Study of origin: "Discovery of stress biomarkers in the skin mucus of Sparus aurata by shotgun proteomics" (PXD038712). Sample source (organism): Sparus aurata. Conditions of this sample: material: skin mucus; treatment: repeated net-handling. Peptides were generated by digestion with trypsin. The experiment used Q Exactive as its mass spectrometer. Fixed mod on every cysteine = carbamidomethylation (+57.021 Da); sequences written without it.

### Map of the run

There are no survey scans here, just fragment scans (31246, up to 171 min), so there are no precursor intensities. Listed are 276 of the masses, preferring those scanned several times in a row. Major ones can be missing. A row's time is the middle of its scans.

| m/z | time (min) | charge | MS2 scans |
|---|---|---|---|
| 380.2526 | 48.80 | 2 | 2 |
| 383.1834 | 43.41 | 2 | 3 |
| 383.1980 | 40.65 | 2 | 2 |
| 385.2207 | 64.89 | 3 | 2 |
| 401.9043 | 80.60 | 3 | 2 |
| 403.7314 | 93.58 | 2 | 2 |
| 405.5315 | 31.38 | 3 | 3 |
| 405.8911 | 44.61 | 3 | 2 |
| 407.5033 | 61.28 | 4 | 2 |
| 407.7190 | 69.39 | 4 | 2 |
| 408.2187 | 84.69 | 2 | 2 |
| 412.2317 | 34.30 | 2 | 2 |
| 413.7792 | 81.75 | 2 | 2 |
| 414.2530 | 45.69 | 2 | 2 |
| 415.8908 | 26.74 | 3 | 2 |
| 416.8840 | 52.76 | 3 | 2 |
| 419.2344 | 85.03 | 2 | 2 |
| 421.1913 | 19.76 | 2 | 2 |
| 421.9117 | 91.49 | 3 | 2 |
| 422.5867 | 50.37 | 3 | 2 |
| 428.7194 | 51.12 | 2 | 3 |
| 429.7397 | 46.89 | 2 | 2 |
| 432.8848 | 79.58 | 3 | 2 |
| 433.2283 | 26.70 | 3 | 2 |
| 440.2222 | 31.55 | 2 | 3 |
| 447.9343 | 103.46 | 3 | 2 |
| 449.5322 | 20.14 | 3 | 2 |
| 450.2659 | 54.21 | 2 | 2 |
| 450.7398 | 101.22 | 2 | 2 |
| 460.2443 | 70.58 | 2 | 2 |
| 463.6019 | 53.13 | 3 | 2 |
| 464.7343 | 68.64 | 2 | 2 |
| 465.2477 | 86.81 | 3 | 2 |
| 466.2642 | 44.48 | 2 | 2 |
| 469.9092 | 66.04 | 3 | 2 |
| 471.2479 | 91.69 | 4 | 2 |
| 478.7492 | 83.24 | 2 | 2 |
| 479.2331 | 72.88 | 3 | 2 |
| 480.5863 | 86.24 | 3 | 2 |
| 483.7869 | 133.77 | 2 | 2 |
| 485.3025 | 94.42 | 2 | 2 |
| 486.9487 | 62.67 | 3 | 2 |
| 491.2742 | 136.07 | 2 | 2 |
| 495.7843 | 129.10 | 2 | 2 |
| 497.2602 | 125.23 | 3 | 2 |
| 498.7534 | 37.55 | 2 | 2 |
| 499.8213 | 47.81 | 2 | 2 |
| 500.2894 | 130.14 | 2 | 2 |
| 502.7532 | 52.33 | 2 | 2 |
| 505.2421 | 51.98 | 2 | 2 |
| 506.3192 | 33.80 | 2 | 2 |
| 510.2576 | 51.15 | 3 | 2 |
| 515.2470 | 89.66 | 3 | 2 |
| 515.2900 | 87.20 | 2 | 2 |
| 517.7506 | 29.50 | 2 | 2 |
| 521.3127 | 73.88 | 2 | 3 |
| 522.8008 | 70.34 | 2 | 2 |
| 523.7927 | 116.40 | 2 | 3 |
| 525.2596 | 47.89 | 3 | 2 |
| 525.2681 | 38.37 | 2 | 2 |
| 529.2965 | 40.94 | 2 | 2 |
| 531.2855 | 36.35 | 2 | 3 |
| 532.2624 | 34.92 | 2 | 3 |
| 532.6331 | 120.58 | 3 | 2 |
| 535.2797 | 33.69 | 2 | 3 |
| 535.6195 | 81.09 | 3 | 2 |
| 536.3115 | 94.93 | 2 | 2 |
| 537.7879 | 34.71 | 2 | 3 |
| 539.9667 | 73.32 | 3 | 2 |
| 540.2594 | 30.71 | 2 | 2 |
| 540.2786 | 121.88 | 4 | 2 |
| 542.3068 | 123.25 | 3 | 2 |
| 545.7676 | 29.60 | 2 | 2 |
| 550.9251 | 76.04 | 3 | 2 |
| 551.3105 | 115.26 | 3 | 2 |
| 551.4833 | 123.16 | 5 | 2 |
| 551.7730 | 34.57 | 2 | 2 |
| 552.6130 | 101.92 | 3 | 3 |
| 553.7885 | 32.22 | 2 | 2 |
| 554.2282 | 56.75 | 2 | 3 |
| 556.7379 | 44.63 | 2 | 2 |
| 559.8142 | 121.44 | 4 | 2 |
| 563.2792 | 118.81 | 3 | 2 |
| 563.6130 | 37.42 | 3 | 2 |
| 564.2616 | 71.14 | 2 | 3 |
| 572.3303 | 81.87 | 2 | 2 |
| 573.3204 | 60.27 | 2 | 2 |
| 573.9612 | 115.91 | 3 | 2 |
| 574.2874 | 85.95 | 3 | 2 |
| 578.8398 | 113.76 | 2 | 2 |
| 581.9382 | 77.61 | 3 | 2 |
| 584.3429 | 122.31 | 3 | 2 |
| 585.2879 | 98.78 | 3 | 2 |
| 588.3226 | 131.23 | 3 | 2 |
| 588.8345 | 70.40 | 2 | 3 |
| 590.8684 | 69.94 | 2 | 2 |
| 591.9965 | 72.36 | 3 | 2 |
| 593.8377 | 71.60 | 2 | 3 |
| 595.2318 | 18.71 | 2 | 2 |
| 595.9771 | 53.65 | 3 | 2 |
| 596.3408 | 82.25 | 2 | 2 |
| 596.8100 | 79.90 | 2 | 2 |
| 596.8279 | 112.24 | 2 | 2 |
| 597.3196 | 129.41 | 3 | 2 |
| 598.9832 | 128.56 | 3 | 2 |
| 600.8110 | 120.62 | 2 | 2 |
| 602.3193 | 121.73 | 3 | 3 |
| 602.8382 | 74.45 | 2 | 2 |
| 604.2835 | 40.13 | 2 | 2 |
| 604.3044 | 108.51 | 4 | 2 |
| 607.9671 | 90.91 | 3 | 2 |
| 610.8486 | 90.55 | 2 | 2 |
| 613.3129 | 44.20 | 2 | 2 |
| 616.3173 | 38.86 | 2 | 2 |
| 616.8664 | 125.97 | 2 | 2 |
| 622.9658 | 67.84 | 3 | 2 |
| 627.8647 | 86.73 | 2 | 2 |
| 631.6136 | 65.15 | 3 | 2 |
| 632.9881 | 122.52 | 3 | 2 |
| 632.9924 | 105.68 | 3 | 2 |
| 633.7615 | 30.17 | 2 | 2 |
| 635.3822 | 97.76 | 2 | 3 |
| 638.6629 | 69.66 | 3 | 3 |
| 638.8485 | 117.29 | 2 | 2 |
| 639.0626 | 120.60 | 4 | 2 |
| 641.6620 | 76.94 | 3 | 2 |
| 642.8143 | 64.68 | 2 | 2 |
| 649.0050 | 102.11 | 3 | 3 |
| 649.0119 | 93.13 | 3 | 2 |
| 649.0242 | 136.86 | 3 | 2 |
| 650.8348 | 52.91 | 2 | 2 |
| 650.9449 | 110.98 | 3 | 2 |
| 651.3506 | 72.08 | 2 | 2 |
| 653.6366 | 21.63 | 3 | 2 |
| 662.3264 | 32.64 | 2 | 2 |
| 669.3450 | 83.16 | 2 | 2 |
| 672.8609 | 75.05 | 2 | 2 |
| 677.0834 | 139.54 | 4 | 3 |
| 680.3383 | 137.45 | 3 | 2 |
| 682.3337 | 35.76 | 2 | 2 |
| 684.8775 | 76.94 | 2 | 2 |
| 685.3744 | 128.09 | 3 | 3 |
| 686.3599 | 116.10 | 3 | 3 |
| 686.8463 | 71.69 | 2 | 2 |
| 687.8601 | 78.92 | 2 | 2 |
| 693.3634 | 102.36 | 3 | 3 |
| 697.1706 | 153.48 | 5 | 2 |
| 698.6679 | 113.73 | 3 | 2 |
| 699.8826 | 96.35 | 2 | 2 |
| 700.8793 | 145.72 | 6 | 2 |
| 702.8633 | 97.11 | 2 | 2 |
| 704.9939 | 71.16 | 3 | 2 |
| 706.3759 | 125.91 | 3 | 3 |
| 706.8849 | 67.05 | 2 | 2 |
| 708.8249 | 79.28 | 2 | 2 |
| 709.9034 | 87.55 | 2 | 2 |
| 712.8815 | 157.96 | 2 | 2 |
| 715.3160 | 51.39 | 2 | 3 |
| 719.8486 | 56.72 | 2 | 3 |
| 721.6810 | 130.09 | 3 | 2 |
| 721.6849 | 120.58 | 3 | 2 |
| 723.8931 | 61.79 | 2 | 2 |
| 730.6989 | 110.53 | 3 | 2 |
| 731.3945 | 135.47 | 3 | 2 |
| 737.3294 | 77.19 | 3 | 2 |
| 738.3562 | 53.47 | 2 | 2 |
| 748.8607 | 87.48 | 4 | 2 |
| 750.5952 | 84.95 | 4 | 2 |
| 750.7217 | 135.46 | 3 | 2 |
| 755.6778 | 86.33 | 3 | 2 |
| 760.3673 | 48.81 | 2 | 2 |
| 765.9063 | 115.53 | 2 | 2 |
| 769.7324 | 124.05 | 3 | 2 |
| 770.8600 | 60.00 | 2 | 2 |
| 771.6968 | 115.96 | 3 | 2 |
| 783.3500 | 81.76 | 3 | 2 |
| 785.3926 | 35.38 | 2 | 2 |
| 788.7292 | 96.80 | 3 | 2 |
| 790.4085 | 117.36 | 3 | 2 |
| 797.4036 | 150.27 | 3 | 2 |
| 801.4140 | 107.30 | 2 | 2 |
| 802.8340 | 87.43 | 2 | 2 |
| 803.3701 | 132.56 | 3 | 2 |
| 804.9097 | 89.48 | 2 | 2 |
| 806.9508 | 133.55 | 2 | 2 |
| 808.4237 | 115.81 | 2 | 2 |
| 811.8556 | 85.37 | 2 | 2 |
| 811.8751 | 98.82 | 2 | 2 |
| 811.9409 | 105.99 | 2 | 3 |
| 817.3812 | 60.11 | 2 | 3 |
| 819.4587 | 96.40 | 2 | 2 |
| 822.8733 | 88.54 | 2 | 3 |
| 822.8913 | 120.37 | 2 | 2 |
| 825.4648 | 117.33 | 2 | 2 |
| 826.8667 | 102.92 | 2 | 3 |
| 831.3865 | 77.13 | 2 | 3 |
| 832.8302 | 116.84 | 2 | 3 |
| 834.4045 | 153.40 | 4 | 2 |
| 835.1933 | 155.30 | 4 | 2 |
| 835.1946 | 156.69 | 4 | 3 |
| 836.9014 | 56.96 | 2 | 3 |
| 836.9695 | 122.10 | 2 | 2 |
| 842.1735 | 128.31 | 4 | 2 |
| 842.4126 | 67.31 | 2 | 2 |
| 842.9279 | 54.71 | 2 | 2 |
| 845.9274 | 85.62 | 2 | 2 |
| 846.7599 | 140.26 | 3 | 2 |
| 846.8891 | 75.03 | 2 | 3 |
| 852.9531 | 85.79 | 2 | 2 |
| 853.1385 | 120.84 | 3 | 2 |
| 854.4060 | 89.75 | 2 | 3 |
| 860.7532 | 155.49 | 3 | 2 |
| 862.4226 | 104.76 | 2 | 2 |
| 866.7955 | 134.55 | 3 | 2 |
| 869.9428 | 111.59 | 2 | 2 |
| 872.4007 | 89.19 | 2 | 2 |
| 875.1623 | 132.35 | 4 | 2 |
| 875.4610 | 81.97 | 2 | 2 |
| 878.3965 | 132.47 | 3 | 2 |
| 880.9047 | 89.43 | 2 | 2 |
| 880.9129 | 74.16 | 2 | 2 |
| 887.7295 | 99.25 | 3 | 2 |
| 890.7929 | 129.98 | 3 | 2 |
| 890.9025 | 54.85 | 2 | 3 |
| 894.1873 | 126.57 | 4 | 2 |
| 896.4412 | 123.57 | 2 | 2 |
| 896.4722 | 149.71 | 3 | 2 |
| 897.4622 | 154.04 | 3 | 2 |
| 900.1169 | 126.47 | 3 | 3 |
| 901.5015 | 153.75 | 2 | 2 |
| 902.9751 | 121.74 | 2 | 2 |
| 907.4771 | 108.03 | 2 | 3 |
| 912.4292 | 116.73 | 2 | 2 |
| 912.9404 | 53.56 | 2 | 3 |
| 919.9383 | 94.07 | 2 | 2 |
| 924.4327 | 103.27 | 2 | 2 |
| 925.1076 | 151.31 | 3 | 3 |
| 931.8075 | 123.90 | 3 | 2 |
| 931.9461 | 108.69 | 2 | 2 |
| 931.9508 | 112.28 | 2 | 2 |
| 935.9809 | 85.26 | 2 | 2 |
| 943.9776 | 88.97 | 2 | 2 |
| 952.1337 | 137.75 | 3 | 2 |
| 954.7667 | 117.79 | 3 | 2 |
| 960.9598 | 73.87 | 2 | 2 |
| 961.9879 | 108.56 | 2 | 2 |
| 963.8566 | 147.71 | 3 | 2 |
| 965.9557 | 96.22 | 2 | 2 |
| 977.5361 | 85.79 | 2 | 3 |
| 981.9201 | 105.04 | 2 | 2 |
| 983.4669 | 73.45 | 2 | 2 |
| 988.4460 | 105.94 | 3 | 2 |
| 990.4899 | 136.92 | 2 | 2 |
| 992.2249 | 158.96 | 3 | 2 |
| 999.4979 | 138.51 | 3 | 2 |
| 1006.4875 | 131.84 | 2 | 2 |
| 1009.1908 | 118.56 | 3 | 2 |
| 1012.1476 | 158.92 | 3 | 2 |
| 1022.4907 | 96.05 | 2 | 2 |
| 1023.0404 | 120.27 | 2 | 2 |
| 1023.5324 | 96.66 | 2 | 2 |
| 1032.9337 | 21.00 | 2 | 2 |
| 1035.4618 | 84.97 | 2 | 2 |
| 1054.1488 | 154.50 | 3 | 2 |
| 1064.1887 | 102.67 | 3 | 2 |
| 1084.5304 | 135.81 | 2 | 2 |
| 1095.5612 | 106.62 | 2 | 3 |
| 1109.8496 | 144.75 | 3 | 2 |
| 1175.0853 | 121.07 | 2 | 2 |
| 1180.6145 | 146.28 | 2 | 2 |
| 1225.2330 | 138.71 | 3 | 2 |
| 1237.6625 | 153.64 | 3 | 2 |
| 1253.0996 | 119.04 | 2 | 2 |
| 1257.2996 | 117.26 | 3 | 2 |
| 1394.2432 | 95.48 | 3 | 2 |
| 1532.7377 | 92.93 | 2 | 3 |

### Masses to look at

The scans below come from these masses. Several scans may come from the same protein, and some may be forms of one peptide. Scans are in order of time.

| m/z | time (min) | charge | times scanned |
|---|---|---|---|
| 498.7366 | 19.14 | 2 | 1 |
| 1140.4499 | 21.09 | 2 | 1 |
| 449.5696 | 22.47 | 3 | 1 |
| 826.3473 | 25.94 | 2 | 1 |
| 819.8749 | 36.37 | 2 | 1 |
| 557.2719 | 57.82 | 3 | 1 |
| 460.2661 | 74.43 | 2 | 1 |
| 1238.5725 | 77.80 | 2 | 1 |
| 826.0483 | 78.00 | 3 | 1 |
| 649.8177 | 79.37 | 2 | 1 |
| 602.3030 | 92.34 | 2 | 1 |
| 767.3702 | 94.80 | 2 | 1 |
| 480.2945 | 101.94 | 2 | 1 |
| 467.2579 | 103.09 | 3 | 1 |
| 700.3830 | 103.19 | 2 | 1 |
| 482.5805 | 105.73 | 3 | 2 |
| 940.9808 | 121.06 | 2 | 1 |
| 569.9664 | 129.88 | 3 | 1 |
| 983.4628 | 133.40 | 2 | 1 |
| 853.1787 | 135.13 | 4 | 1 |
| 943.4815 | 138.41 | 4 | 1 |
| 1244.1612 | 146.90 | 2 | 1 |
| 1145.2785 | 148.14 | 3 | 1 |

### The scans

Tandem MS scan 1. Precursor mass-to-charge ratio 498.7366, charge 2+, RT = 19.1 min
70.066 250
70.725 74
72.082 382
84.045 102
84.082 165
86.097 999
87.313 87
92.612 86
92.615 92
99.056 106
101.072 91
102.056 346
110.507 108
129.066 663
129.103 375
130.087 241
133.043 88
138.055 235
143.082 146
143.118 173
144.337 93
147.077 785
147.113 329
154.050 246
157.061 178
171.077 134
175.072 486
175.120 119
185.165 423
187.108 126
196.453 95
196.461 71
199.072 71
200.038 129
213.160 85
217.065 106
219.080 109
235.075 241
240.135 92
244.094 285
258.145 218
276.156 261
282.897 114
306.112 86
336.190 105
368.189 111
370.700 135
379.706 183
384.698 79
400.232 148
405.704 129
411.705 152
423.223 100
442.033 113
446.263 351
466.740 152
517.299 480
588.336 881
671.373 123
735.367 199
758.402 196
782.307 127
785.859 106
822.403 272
Peak assignments: 86.097 immonium L/I | 588.336 y6 | 147.077 a2 | 129.066 int(AG) | 175.072 b2 | 517.299 y5 | 129.103 y1-H2O | 446.263 y4 | 102.056 immonium E | 147.113 y1 | 244.094 b3-H2O | 822.403 y8 | 276.156 y2 | 130.087 y1-NH3 | 235.075 int(SM(ox)) | 258.145 y2-H2O | 735.367 y7 | 758.402 y8-CH4SO | 379.706 y8-CH4SO++ | 157.061 b2-H2O | 84.082 immonium K-NH3 | 466.740 parent-CH4SO++ | 411.705 y8++ | 143.082 int(AA) | 671.373 y7-CH4SO | 368.189 y7++ | 219.080 int(M(ox)A) | 217.065 int(SM(ox)-H2O) | 336.190 y7-CH4SO++ | 84.045 immonium E-H2O | 101.072 int(AG-CO) | 306.112 int(SM(ox)A)
Best candidate: SSSM(ox)AAGLEK
ID confidence: 99%
From: BAR/IMD domain-containing adapter protein 2 (BAIAP2, A0A671Z0D5)

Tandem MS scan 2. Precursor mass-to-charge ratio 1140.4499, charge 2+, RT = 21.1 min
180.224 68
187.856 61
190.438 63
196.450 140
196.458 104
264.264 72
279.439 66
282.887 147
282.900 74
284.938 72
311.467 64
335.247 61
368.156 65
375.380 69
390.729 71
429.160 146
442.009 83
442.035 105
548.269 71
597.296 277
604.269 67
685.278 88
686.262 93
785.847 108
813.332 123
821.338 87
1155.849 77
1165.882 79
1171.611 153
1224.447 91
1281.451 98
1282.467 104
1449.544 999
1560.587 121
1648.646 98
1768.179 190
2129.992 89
Peak assignments: 1449.544 y13 | 429.160 b4-H2O | 813.332 b8-H2O | 1560.587 y14-NH3 | 1281.451 y11 | 1648.646 y15 | 686.262 b7-NH3 | 1224.447 y10 | 685.278 b7-H2O
Best candidate: EESTGQAQPAGSEEDEDEEDK
ID confidence: 60%
From: Eukaryotic translation initiation factor 5B (eif5b, A0A671UB71), if the peptide is right

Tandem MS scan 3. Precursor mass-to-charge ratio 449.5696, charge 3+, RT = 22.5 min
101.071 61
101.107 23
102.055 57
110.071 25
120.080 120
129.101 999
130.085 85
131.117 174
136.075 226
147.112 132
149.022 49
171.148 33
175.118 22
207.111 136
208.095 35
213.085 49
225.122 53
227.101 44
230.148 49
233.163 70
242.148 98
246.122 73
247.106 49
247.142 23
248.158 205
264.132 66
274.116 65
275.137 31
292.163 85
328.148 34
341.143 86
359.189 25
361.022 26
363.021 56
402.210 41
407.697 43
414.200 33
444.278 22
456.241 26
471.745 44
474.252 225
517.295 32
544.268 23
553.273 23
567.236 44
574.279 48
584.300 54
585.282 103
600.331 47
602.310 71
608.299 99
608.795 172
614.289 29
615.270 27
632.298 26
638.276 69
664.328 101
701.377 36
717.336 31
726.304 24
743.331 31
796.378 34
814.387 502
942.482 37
Peak assignments: 129.101 y1-H2O | 814.387 y7 | 136.075 immonium Y | 474.252 y4 | 248.158 y2 | 608.795 y10-NH3++ | 147.112 y1 | 585.282 y5-NH3 | 608.299 y10-H2O++ | 242.148 b2 | 341.143 int(PDQ) | 292.163 int(YK) | 130.085 y1-NH3 | 602.310 y5 | 101.071 immonium Q | 102.055 immonium E | 584.300 y5-H2O | 225.122 b2-NH3 | 213.085 int(PD) | 230.148 y2-H2O | 227.101 int(PE) | 471.745 y8++ | 567.236 int(PDQPE) | 407.697 y7++ | 942.482 y8 | 796.378 y7-H2O | 328.148 int(PET) | 717.336 y6 | 456.241 y4-H2O | 359.189 y3-H2O | 553.273 y9++ | 101.107 immonium K | 544.268 y9-H2O++
Best candidate: IQYKPDQPETK
ID confidence: 99%
From: Far upstream element (FUSE) binding protein 1 (FUBP1, A0A671VBB2)

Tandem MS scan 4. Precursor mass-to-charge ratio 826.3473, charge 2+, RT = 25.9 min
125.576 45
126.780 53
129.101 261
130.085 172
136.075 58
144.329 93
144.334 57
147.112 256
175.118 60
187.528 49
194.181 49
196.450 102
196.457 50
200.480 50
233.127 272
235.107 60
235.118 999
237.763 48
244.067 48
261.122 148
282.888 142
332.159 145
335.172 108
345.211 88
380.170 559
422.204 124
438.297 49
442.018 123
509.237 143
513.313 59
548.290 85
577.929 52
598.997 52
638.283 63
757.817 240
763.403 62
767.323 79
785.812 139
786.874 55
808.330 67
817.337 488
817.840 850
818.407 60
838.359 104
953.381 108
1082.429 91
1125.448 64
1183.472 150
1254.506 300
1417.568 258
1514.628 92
Peak assignments: 235.118 b2 | 817.840 parent-NH3++ | 380.170 b3-H2O | 817.337 parent-H2O++ | 1254.506 y12 | 129.101 y1-H2O | 1417.568 y13 | 147.112 y1 | 757.817 y14++ | 130.085 y1-NH3 | 1183.472 y11 | 261.122 y2-NH3 | 332.159 int(PYA) | 509.237 y5 | 422.204 y4 | 335.172 y3 | 953.381 y9 | 838.359 y8 | 1514.628 y14 | 1082.429 y10 | 767.323 y7 | 1125.448 b10-H2O | 638.283 y6 | 235.107 int(YA) | 136.075 immonium Y
Best candidate: HPYATEDAEESSGMK
ID confidence: 99%
From: Grainyhead-like transcription factor 1 (GRHL1, A0A671YQB3)

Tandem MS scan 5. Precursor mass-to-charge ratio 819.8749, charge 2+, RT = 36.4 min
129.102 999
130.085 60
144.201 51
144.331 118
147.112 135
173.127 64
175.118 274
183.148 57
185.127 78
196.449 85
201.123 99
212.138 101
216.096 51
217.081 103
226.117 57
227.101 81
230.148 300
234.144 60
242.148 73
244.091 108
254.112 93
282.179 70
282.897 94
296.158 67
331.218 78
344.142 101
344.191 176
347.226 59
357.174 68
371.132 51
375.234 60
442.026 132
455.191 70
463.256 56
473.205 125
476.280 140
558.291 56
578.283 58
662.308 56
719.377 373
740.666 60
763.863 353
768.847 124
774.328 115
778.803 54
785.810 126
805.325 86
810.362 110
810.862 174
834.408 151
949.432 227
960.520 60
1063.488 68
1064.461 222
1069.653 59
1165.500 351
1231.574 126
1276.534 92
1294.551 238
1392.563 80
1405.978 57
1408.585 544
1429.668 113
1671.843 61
Peak assignments: 1408.585 y12 | 719.377 y6 | 1165.500 y10 | 230.148 b2 | 175.118 y1 | 1294.551 y11 | 949.432 y8 | 1064.461 y9 | 344.191 b3 | 810.862 parent-NH3++ | 834.408 y7 | 476.280 y4 | 768.847 y13++ | 810.362 parent-H2O++ | 244.091 int(NE) | 217.081 int(TD) | 212.138 b2-H2O | 201.123 int(TV) | 1276.534 y11-H2O | 173.127 int(TV-CO) | 375.234 y3 | 216.096 int(NE-CO)
Best candidate: TKNETDDDGWTTVR at M+1
ID confidence: 99%
From: Eukaryotic translation initiation factor 3 subunit A (EIF3A, A0A671XTV4)

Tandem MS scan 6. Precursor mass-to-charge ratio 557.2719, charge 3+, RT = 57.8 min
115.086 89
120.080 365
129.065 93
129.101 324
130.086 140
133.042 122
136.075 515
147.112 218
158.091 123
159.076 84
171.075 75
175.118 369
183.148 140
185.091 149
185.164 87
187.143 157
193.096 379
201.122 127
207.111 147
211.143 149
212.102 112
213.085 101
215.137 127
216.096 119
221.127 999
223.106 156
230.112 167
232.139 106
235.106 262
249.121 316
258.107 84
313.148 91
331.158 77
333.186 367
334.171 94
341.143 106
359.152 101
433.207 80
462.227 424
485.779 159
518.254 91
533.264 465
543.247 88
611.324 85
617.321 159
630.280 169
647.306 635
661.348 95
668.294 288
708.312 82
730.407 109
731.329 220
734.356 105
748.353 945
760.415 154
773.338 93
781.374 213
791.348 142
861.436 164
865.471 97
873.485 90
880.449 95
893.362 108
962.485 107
Peak assignments: 221.127 a2 | 748.353 y7 | 647.306 y6 | 533.264 y5 | 462.227 y4 | 175.118 y1 | 333.186 y3 | 120.080 immonium F | 249.121 b2 | 731.329 y7-NH3 | 630.280 y6-NH3 | 230.112 int(TQ) | 861.436 y8 | 187.143 int(TI-CO) | 223.106 y4-NH3++ | 791.348 b7-H2O | 215.137 int(TI) | 158.091 y1-NH3 | 216.096 int(TN) | 212.102 int(TQ-H2O) | 962.485 y9 | 341.143 int(TQE-H2O) | 359.152 int(TQE) | 313.148 int(TTQ-H2O) | 159.076 int(SA) | 258.107 int(QE) | 708.312 b6 | 433.207 b4-H2O | 331.158 int(TTQ)
Best candidate: TFTTQETITNAESAR
ID confidence: 99%
From: Glucose-6-phosphate isomerase (GPI, A0A671TGH4)

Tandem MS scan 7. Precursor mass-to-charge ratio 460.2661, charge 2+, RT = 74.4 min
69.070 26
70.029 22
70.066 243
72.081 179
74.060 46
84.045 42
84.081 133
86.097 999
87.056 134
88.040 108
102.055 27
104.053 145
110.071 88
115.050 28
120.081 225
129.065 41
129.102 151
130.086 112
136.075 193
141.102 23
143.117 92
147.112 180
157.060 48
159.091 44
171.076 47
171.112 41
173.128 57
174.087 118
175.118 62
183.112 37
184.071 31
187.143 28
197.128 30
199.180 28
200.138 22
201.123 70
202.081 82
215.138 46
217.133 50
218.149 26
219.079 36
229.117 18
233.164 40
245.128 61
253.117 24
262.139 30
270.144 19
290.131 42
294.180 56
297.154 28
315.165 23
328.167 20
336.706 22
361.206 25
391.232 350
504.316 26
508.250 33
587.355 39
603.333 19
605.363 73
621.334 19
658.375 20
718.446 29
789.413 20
Peak assignments: 86.097 immonium L/I | 391.232 y3 | 70.066 immonium P | 120.081 immonium F | 147.112 y1 | 129.102 y1-H2O | 87.056 a1 | 84.081 immonium K-NH3 | 174.087 a2 | 130.086 y1-NH3 | 202.081 b2 | 605.363 y5 | 201.123 int(SI) | 245.128 int(PF) | 173.128 int(SI-CO) | 294.180 y2 | 217.133 int(PF-CO) | 74.060 immonium T | 215.138 int(IT) | 587.355 y5-H2O | 183.112 int(SI-H2O) | 184.071 b2-H2O | 197.128 int(IT-H2O) | 718.446 y6 | 187.143 int(IT-CO) | 297.154 b3-H2O | 504.316 y4 | 315.165 b3
Best candidate: NSITIPFK
ID confidence: 99%
From: Purine rich element binding protein B (PURB, A0A671X7F6)

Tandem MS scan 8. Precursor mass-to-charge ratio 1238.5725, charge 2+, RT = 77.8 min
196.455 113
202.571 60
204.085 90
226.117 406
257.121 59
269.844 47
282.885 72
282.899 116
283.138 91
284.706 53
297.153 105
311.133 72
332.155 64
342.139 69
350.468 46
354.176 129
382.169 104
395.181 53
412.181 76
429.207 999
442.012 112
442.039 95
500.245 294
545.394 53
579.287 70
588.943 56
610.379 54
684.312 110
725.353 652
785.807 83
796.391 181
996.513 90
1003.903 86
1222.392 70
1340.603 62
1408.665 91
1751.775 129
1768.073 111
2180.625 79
Peak assignments: 429.207 y4 | 725.353 y7 | 226.117 int(PQ) | 500.245 y5 | 796.391 y8 | 354.176 int(PQQ) | 1751.775 b17 | 297.153 int(APQ) | 382.169 b4-NH3 | 283.138 int(ANP) | 1408.665 y14 | 412.181 y4-NH3 | 311.133 b3-NH3 | 579.287 int(PQAPQG) | 332.155 y3 | 257.121 b2
Best candidate: QQAAYYGTANPQQMGAAPQAPQGQ
ID confidence: 90%
From: Far upstream element (FUSE) binding protein 1 (FUBP1, A0A671VBB2)

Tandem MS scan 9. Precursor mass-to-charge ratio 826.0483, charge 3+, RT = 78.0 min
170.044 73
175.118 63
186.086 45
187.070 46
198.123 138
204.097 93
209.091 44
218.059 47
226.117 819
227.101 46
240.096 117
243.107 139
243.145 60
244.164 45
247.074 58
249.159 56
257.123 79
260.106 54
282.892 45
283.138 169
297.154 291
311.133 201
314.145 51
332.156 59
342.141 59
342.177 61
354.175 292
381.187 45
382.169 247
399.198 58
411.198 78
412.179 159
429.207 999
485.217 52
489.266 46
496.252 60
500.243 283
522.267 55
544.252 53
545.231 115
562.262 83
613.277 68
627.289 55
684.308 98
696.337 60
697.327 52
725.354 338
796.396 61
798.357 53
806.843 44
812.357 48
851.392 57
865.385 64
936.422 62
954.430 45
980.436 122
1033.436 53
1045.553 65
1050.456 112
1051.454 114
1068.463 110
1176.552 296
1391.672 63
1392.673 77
The same neutral mass as scan 8, in a different charge state and at about the same time. Shared peaks include scan 8's b2, y3, y4, y5, y7 and y8.
Peak assignments: 429.207 y4 | 226.117 int(PQ) | 725.354 y7 | 354.175 int(PQQ) | 297.154 int(APQ) | 500.243 y5 | 382.169 b4-NH3 | 311.133 b3-NH3 | 283.138 int(ANP) | 412.179 y4-NH3 | 198.123 int(PQ-CO) | 240.096 b2-NH3 | 545.231 b5-NH3 | 1051.454 b10-NH3 | 1050.456 b10-H2O | 1068.463 b10 | 204.097 y2 | 562.262 b5 | 257.123 b2 | 411.198 y4-H2O | 613.277 int(PQQMGA) | 865.385 b8-H2O | 936.422 b9-H2O | 796.396 y8 | 332.156 y3 | 399.198 b4 | 522.267 int(PQAPQ) | 260.106 int(QM) | 544.252 b5-H2O | 485.217 int(PQQM) | 314.145 y3-H2O | 187.070 y2-NH3 | 381.187 b4-H2O | 186.086 y2-H2O | 954.430 b9
Best candidate: QQAAYYGTANPQQMGAAPQAPQGQ
ID confidence: 90%
From: Far upstream element (FUSE) binding protein 1 (FUBP1, A0A671VBB2)

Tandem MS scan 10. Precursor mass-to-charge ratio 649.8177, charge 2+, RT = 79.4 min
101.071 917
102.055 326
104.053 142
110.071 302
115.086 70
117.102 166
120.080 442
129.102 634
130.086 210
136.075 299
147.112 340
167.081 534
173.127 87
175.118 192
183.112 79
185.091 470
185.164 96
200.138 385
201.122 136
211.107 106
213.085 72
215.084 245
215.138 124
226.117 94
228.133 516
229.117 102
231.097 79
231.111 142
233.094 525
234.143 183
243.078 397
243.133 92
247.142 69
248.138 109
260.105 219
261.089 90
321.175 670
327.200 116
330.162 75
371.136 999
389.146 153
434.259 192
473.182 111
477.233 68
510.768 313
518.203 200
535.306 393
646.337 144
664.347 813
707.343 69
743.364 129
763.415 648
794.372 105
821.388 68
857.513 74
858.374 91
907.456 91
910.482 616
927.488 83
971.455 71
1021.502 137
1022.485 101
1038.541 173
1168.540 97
Peak assignments: 371.136 b3-H2O | 101.071 immonium Q | 664.347 y6 | 321.175 y3 | 763.415 y7 | 129.102 y1-H2O | 910.482 y8 | 233.094 a2 | 120.080 immonium F | 243.078 b2-H2O | 535.306 y5 | 147.112 y1 | 102.055 a1 | 510.768 y9-H2O++ | 260.105 int(MQ) | 130.086 y1-NH3 | 518.203 b4-H2O | 434.259 y4 | 234.143 y2 | 1038.541 y9 | 389.146 b3 | 646.337 y6-H2O | 104.053 immonium M | 201.122 int(IS) | 215.138 int(TI) | 211.107 int(VE-H2O) | 229.117 int(VE) | 261.089 b2 | 173.127 int(IS-CO) | 183.112 int(IS-H2O) | 231.097 int(ET) | 330.162 int(VET) | 213.085 int(ET-H2O) | 247.142 int(FV) | 477.233 int(FVET)
Best candidate: EMQFVETISSK
ID confidence: 99%
From: BAR/IMD domain-containing adapter protein 2 (BAIAP2, A0A671Z0D5)

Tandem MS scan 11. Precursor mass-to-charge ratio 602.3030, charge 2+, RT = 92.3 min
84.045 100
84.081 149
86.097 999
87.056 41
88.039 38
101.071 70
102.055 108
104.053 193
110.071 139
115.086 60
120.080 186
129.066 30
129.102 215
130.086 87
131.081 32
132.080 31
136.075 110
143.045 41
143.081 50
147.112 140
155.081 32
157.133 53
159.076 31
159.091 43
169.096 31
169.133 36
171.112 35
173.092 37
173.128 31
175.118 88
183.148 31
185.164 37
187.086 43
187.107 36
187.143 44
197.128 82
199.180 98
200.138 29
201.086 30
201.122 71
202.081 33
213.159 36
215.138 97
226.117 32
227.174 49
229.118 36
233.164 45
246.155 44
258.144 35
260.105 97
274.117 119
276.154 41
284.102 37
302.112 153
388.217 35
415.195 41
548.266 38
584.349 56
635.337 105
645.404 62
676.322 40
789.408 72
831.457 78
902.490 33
Peak assignments: 86.097 immonium L/I | 129.102 y1-H2O | 302.112 b2 | 84.081 immonium K-NH3 | 147.112 y1 | 274.117 a2 | 84.045 immonium Q-NH3 | 130.086 y1-NH3 | 789.408 y7 | 101.071 immonium Q | 159.091 immonium W | 415.195 b3 | 87.056 immonium N | 676.322 y6 | 548.266 y5 | 88.039 a1 | 284.102 b2-H2O | 902.490 y8
Best candidate: DWLLQTANDK
ID confidence: 99%
From: Glucose-6-phosphate isomerase (GPI, A0A671TGH4)

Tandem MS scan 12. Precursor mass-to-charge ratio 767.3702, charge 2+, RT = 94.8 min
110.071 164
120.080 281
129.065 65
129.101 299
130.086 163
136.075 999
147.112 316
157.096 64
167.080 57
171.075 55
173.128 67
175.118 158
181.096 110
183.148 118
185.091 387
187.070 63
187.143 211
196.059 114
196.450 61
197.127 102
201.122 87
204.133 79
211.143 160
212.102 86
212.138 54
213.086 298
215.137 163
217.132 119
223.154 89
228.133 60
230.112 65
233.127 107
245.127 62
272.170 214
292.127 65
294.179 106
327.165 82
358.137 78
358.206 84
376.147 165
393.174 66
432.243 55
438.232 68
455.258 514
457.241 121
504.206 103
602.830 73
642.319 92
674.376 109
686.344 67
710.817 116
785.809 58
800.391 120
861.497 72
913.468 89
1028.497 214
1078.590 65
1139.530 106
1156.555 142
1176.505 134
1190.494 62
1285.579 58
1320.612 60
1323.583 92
Peak assignments: 455.258 y4 | 147.112 y1 | 129.101 y1-H2O | 120.080 immonium F | 130.086 y1-NH3 | 211.143 b2 | 1176.505 b11 | 183.148 a2 | 710.817 y13++ | 1323.583 y12 | 358.206 b3 | 438.232 y4-NH3
Best candidate: LPFSDDEFGAPPNK
ID confidence: 90%
From: Grainyhead-like transcription factor 1 (GRHL1, A0A671YQB3)

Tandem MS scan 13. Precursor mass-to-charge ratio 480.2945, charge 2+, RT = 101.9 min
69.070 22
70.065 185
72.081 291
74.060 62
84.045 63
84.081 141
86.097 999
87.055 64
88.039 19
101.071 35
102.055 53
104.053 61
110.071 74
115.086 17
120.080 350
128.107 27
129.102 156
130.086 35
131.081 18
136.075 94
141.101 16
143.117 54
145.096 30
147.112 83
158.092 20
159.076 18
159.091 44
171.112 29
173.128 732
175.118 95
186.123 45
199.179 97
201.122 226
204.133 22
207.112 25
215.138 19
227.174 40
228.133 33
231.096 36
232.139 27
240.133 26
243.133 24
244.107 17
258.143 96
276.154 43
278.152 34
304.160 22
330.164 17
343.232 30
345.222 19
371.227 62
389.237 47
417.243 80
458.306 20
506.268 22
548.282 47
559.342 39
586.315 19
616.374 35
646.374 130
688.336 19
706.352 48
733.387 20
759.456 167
Peak assignments: 86.097 immonium L/I | 173.128 a2 | 201.122 b2 | 759.456 y7 | 129.102 y1-H2O | 84.081 immonium K-NH3 | 646.374 y6 | 199.179 int(II-CO) | 258.143 y2-H2O | 147.112 y1 | 84.045 immonium E-H2O | 371.227 y3-H2O | 143.117 int(GL-CO) | 102.055 immonium E | 389.237 y3 | 276.154 y2 | 227.174 int(II) | 559.342 y5 | 130.086 y1-NH3 | 171.112 int(GL) | 243.133 int(LE) | 215.138 int(LE-CO)
Best candidate: SIISGLLEK
ID confidence: 99%
From: SEC24 homolog D, COPII coat complex component (SEC24D, A0A671YUA6)

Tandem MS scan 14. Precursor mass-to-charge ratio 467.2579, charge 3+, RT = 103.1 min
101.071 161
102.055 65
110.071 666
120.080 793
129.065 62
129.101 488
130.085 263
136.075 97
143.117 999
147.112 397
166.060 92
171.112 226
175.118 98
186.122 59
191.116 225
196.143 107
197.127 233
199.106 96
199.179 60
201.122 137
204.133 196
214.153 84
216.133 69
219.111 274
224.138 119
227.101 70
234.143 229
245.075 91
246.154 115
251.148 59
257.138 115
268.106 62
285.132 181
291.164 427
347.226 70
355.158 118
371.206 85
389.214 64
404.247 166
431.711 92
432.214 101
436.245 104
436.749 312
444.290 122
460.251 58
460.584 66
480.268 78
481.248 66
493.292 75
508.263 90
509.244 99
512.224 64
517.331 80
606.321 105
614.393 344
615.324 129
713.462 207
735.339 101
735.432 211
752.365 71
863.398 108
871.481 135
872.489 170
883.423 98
Peak assignments: 143.117 a2 | 120.080 immonium F | 110.071 immonium H | 129.101 y1-H2O | 147.112 y1 | 436.749 y8++ | 219.111 int(FA) | 130.085 y1-NH3 | 234.143 y2 | 171.112 b2 | 191.116 int(FA-CO) | 735.432 y7 | 872.489 y8 | 201.122 y4-NH3++ | 615.324 y11++ | 606.321 y11-H2O++ | 245.075 int(ED) | 493.292 y9++ | 347.226 y3 | 216.133 y2-H2O | 102.055 immonium E | 389.214 int(GLFA) | 251.148 int(IH)
Best candidate: AVEDIHGLFALSK
ID confidence: 99%
From: Eukaryotic translation initiation factor 3 subunit A (EIF3A, A0A671XTV4)

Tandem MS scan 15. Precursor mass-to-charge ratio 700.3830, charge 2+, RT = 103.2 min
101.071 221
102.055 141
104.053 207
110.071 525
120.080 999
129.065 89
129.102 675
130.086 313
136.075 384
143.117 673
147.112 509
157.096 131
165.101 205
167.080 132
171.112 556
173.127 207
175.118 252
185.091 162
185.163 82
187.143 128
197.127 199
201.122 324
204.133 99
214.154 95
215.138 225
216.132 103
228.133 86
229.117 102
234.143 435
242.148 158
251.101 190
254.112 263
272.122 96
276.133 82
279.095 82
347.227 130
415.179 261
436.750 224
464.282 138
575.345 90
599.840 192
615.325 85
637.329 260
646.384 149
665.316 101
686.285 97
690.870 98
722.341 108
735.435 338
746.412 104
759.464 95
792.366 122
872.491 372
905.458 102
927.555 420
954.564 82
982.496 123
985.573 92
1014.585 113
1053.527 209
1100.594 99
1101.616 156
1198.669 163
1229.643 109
Same neutral mass as scan 14, at another charge and at about the same time. The peaks in common include scan 14's b2, y1, y2, y3, y7, y8, y8++ and y11++.
Peak assignments: 120.080 immonium F | 129.102 y1-H2O | 143.117 a2 | 171.112 b2 | 110.071 immonium H | 147.112 y1 | 234.143 y2 | 872.491 y8 | 735.435 y7 | 201.122 int(LS) | 130.086 y1-NH3 | 415.179 b4 | 637.329 a6 | 436.750 y8++ | 1053.527 b10 | 173.127 int(LS-CO) | 102.055 immonium E | 347.227 y3 | 982.496 b9 | 1229.643 y11 | 722.341 b7 | 216.132 y2-H2O | 229.117 int(VE) | 665.316 b6 | 1100.594 y10 | 985.573 y9 | 615.325 y11++
Best candidate: AVEDIHGLFALSK
ID confidence: 99%
From: Eukaryotic translation initiation factor 3 subunit A (EIF3A, A0A671XTV4)

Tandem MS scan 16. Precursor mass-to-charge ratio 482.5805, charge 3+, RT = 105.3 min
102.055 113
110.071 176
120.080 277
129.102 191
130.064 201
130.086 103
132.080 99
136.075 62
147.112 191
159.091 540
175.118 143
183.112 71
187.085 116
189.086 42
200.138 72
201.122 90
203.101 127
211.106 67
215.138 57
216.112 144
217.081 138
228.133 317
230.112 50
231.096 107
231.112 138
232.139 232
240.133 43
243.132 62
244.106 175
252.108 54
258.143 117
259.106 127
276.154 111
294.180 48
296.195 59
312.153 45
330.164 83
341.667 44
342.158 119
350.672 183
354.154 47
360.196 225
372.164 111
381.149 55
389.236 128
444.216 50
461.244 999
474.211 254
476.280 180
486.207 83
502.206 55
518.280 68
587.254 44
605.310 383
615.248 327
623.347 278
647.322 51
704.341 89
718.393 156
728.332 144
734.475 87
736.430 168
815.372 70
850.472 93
Peak assignments: 605.310 y5 | 615.248 b5 | 120.080 immonium F | 129.102 y1-H2O | 147.112 y1 | 110.071 immonium H | 718.393 y6 | 728.332 b6 | 389.236 y3 | 258.143 y2-H2O | 102.055 immonium E | 276.154 y2 | 372.164 b3 | 130.086 y1-NH3 | 486.207 b4 | 330.164 int(LSE) | 518.280 y4 | 381.149 int(HNE) | 354.154 b3-H2O | 312.153 int(LSE-H2O) | 587.254 a5
Best candidate: SFHNELLSELEK
ID confidence: 99%
From: BAR/IMD domain-containing adapter protein 2 (BAIAP2, A0A671Z0D5)

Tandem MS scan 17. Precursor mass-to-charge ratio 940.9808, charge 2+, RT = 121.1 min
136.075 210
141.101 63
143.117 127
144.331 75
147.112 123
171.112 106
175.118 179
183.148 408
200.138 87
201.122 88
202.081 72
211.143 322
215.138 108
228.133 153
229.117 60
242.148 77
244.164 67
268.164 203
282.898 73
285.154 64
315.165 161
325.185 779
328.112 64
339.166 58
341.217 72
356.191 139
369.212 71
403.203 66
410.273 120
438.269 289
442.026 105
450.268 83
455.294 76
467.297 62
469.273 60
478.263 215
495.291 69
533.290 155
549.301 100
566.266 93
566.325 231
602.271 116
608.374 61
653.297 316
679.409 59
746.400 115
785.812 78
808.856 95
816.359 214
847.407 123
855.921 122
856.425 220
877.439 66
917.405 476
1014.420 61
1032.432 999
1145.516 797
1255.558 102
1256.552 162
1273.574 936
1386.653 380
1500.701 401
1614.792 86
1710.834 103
Peak assignments: 1032.432 y8 | 1273.574 y10 | 1145.516 y9 | 325.185 int(PLN) | 917.405 y7 | 183.148 int(LP-CO) | 1500.701 y12 | 1386.653 y11 | 211.143 int(LP) | 653.297 y5 | 438.269 int(LPLN) | 566.325 int(PLNLQ) | 856.425 y14++ M+1 | 478.263 b5-NH3 | 816.359 y6 | 136.075 immonium Y | 268.164 b3 | 175.118 y1 | 1256.552 y10-NH3 | 228.133 int(LN) | 356.191 int(NLQ) | 143.117 a2 | 847.407 y14-NH3++ | 855.921 y14++ | 171.112 b2 | 1710.834 y14 | 1255.558 y10-H2O | 566.266 y4 | 201.122 int(ID-CO) | 200.138 int(LN-CO) | 242.148 int(LQ) | 341.217 int(LNL) | 495.291 b5 | 403.203 y3 | 467.297 a5 | 608.374 b6 | 1014.420 y8-H2O | 469.273 int(LNLQ) | 229.117 int(ID) | 679.409 int(PLNLQI)
Best candidate: GLPLNLQIDTYSYNNR
ID confidence: 99%
From: Grainyhead-like transcription factor 1 (GRHL1, A0A671YQB3)

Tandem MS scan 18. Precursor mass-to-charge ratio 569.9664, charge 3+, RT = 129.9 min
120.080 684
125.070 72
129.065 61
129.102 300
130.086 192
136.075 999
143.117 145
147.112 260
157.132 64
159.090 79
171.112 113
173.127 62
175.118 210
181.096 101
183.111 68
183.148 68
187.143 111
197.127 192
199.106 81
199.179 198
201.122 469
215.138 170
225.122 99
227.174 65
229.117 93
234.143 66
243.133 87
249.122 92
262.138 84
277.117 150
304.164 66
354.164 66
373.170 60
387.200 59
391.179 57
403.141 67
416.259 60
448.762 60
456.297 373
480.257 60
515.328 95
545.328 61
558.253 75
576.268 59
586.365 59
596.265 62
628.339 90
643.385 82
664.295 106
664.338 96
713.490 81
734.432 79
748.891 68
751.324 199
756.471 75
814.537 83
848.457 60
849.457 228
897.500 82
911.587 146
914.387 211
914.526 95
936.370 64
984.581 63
Peak assignments: 136.075 immonium Y | 175.118 y1 | 515.328 y4 | 643.385 y5 | 756.471 y6 | 748.891 y12++ | 984.581 y8
Best candidate: NPPDYHDILQQVLR
ID confidence: 90%
From: Death domain-associated protein 6 (daxx, A0A671TGF5)

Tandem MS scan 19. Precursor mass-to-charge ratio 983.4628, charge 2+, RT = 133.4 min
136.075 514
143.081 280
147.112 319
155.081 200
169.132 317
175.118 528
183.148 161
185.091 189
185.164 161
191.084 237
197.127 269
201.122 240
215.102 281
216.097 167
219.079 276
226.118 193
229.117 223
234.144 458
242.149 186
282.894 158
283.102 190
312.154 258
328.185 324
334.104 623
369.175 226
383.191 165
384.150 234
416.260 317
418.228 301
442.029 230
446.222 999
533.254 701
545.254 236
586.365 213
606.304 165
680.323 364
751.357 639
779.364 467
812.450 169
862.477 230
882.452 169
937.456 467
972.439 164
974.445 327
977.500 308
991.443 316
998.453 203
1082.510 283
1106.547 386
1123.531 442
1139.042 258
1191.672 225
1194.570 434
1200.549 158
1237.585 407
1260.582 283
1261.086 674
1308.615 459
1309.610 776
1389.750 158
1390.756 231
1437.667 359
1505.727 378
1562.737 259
Peak assignments: 175.118 y1 | 1308.615 y11 | 1237.585 y10 | 1106.547 y9 | 1437.667 y12 | 974.445 parent-H2O++ | 416.260 y3 | 977.500 y8 | 384.150 b4-NH3 | 862.477 y7 | 586.365 y5 | 283.102 b3-NH3
Best candidate: QGNTQEAMEDFEAVLQR
ID confidence: 90%
From: DnaJ homolog subfamily C member 3 (dnajc3b, A0A671UVA5)

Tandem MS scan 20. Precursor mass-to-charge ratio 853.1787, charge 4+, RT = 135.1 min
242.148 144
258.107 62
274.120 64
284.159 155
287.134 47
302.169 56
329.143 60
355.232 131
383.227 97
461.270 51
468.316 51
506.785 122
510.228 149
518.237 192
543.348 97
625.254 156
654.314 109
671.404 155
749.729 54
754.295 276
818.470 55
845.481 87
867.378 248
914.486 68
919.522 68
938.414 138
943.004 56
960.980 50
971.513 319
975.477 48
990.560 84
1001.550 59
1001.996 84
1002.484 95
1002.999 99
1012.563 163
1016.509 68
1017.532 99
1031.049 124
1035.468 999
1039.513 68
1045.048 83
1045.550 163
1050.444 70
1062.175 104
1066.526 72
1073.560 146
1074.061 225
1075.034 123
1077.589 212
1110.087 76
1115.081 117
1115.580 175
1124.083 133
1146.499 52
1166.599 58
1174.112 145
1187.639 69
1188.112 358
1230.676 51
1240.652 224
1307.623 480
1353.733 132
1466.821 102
Peak assignments: 1035.468 y9 | 1188.112 b22++ | 971.513 b18++ | 754.295 y6 | 867.378 y7 | 1074.061 b20++ M+1 | 518.237 y9++ | 1115.580 b21-H2O++ M+1 | 1045.550 b19++ M+1 | 625.254 y5 | 510.228 y4 | 1073.560 b20++ | 938.414 y8 | 1124.083 b21++ | 1115.081 b21-H2O++ | 1045.048 b19++ | 943.004 b17++ | 749.729 b21+++ | 1146.499 y10-NH3 | 287.134 int(AQS)
Best candidate: LLAQSLAQTRPRPYSMAGFGTQPAIEDYDGR
ID confidence: 90%
From: BAR/IMD domain-containing adapter protein 2 (BAIAP2, A0A671Z0D5)

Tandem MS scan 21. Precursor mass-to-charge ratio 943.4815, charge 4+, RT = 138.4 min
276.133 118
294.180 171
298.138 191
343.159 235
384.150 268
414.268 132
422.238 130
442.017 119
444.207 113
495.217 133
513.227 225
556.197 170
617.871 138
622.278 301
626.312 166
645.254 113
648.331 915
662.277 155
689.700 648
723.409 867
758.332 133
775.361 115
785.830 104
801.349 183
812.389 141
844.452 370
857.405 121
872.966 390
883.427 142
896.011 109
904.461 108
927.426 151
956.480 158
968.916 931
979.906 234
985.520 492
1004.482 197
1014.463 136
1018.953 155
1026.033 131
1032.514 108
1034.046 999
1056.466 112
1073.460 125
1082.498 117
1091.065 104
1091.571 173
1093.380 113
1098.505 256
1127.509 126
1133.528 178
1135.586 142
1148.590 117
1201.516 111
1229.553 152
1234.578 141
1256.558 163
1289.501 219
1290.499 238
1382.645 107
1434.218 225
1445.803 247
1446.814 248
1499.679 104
Peak assignments: 1034.046 y18++ | 723.409 y12++ | 689.700 y18+++ | 985.520 y17++ | 872.966 y15++ | 622.278 int(PPQPSD) | 1446.814 y12 M+1 | 1445.803 y12 | 343.159 b3 | 513.227 b5-H2O | 1434.218 y25++ | 298.138 int(PAE) | 1091.571 y19++ M+1 | 626.312 b6-H2O | 956.480 y25+++ | 444.207 b4 | 1091.065 y19++
Best candidate: DVQTSIFLPAEFQNNPPQPSDPDITIVHREPIR
ID confidence: 90%
From: Heme-binding protein soul4 (soul4, A0A671TFH8)

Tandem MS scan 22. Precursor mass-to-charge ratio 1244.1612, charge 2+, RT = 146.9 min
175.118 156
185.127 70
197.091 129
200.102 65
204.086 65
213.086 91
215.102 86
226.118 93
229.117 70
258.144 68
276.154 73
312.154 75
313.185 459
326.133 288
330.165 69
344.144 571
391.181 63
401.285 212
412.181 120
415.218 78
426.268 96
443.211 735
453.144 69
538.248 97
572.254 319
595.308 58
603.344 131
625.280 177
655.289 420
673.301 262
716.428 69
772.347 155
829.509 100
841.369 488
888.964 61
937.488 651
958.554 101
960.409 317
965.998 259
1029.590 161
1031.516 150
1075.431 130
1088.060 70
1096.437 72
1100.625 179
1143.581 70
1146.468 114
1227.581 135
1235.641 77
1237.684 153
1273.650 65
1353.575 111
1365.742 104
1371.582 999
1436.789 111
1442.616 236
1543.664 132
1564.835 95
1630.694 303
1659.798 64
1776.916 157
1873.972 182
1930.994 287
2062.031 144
Peak assignments: 937.488 y17++ | 313.185 b3 | 1930.994 y18 | 965.998 y18++ | 401.285 y3 | 1873.972 y17 | 1100.625 y10 | 1029.590 y9 | 1776.916 y16 | 175.118 y1 | 1237.684 y11 | 1031.516 y19++ | 2062.031 y19 | 603.344 y5 | 412.181 int(PDQA) | 1436.789 y13 | 1365.742 y12 | 958.554 y8 | 829.509 y7 | 426.268 b4 | 1564.835 y14 | 1235.641 parent-NH3++ | 185.127 b2 | 1088.060 y20++ | 1143.581 y21-NH3++ | 716.428 y6 | 888.964 y16++
Best candidate: IAQIMGPPDQAQHAAEIISDLLR
ID confidence: 90%
From: Far upstream element (FUSE) binding protein 1 (FUBP1, A0A671VBB2)

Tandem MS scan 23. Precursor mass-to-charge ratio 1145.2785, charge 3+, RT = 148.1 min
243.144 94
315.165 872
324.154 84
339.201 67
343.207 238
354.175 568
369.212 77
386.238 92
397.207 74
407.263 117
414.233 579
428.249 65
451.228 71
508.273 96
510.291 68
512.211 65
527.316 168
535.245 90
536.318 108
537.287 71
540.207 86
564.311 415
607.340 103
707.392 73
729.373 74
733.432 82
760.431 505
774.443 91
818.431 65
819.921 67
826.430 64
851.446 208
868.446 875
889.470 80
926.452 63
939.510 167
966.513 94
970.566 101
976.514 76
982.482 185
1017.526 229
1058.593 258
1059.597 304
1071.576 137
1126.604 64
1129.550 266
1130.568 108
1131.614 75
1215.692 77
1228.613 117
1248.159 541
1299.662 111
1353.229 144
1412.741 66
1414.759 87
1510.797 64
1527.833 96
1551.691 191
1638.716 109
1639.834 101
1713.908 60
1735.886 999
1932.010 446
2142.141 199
Peak assignments: 1735.886 y17 | 868.446 y17++ | 315.165 b3 | 414.233 b4 | 354.175 int(PGAQ) | 1248.159 y25++ | 1932.010 y19 | 564.311 int(PIPGAQ) | 1129.550 y11 | 343.207 y3 | 851.446 y9 | 2142.141 y21 | 982.482 y10 | 527.316 b5 | 939.510 b9 | 1353.229 y27++ | 1071.576 y21++ | 407.263 int(PLPV) | 1228.613 y12 | 1299.662 y13 | 607.340 int(PPELAV) | 508.273 int(PPELA) | 966.513 y19++ | 386.238 a4 | 324.154 int(PPE) | 729.373 b7 | 397.207 b4-NH3 | 707.392 y7 | 537.287 y5 | 451.228 int(PGAQP) | 510.291 b5-NH3 | 819.921 y16++ | 339.201 int(QPL) | 1412.741 y14 | 826.430 b8 | 1126.604 y22-H2O++ | 1510.797 y30++
Best candidate: SNLVISDPIPGAQPLPVPPELAVFMGSGLGHPAR
ID confidence: 99%
From: BAR/IMD domain-containing adapter protein 2 (BAIAP2, A0A671Z0D5)

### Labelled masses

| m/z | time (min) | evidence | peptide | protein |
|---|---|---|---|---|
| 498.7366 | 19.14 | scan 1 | SSSM(ox)AAGLEK | BAIAP2 |
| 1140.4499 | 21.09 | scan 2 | EESTGQAQPAGSEEDEDEEDK (uncertain) | eif5b, if the peptide is right |
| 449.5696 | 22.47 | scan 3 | IQYKPDQPETK | FUBP1 |
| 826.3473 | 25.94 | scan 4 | HPYATEDAEESSGMK | GRHL1 |
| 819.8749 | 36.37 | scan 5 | TKNETDDDGWTTVR at M+1 | EIF3A |
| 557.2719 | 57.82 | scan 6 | TFTTQETITNAESAR | GPI |
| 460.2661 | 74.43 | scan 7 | NSITIPFK | PURB |
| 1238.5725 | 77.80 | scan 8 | QQAAYYGTANPQQMGAAPQAPQGQ | FUBP1 |
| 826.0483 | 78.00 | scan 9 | QQAAYYGTANPQQMGAAPQAPQGQ | FUBP1 |
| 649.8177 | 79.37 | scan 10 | EMQFVETISSK | BAIAP2 |
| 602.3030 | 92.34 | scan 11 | DWLLQTANDK | GPI |
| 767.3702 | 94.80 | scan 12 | LPFSDDEFGAPPNK | GRHL1 |
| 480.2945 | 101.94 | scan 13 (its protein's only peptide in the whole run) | SIISGLLEK | SEC24D (rests on one peptide) |
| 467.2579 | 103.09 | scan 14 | AVEDIHGLFALSK | EIF3A |
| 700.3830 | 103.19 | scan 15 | AVEDIHGLFALSK | EIF3A |
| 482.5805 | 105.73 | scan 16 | SFHNELLSELEK | BAIAP2 |
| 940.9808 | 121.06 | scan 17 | GLPLNLQIDTYSYNNR | GRHL1 |
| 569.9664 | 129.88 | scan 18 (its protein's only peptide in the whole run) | NPPDYHDILQQVLR | daxx (rests on one peptide) |
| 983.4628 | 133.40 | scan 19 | QGNTQEAMEDFEAVLQR | dnajc3b |
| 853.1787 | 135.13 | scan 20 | LLAQSLAQTRPRPYSMAGFGTQPAIEDYDGR | BAIAP2 |
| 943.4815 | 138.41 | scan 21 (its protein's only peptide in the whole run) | DVQTSIFLPAEFQNNPPQPSDPDITIVHREPIR | soul4 (rests on one peptide) |
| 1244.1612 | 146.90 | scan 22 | IAQIMGPPDQAQHAAEIISDLLR | FUBP1 |
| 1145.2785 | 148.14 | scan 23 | SNLVISDPIPGAQPLPVPPELAVFMGSGLGHPAR | BAIAP2 |

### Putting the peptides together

- Scans 1, 10, 16, 20 and 23: 5 peptides of BAR/IMD domain-containing adapter protein 2 (BAIAP2, A0A671Z0D5). These scans cover residues 102-113, 167-177, 269-302, 387-396 and 499-529 of its 555 residues.
- Scans 3, 8, 9 and 22: 3 peptides of Far upstream element (FUSE) binding protein 1 (FUBP1, A0A671VBB2). These scans cover residues 85-95, 340-362 and 673-696 of its 696 residues.
- Scans 4, 12 and 17: 3 peptides of Grainyhead-like transcription factor 1 (GRHL1, A0A671YQB3). These scans cover residues 384-399, 488-502 and 504-517 of its 614 residues.
- Scans 5, 14 and 15: 2 peptides of Eukaryotic translation initiation factor 3 subunit A (EIF3A, A0A671XTV4). These scans cover residues 252-264 and 1217-1230 of its 1231 residues.
- Scans 6 and 11: 2 peptides of Glucose-6-phosphate isomerase (GPI, A0A671TGH4). These scans cover residues 209-233 of its 557 residues.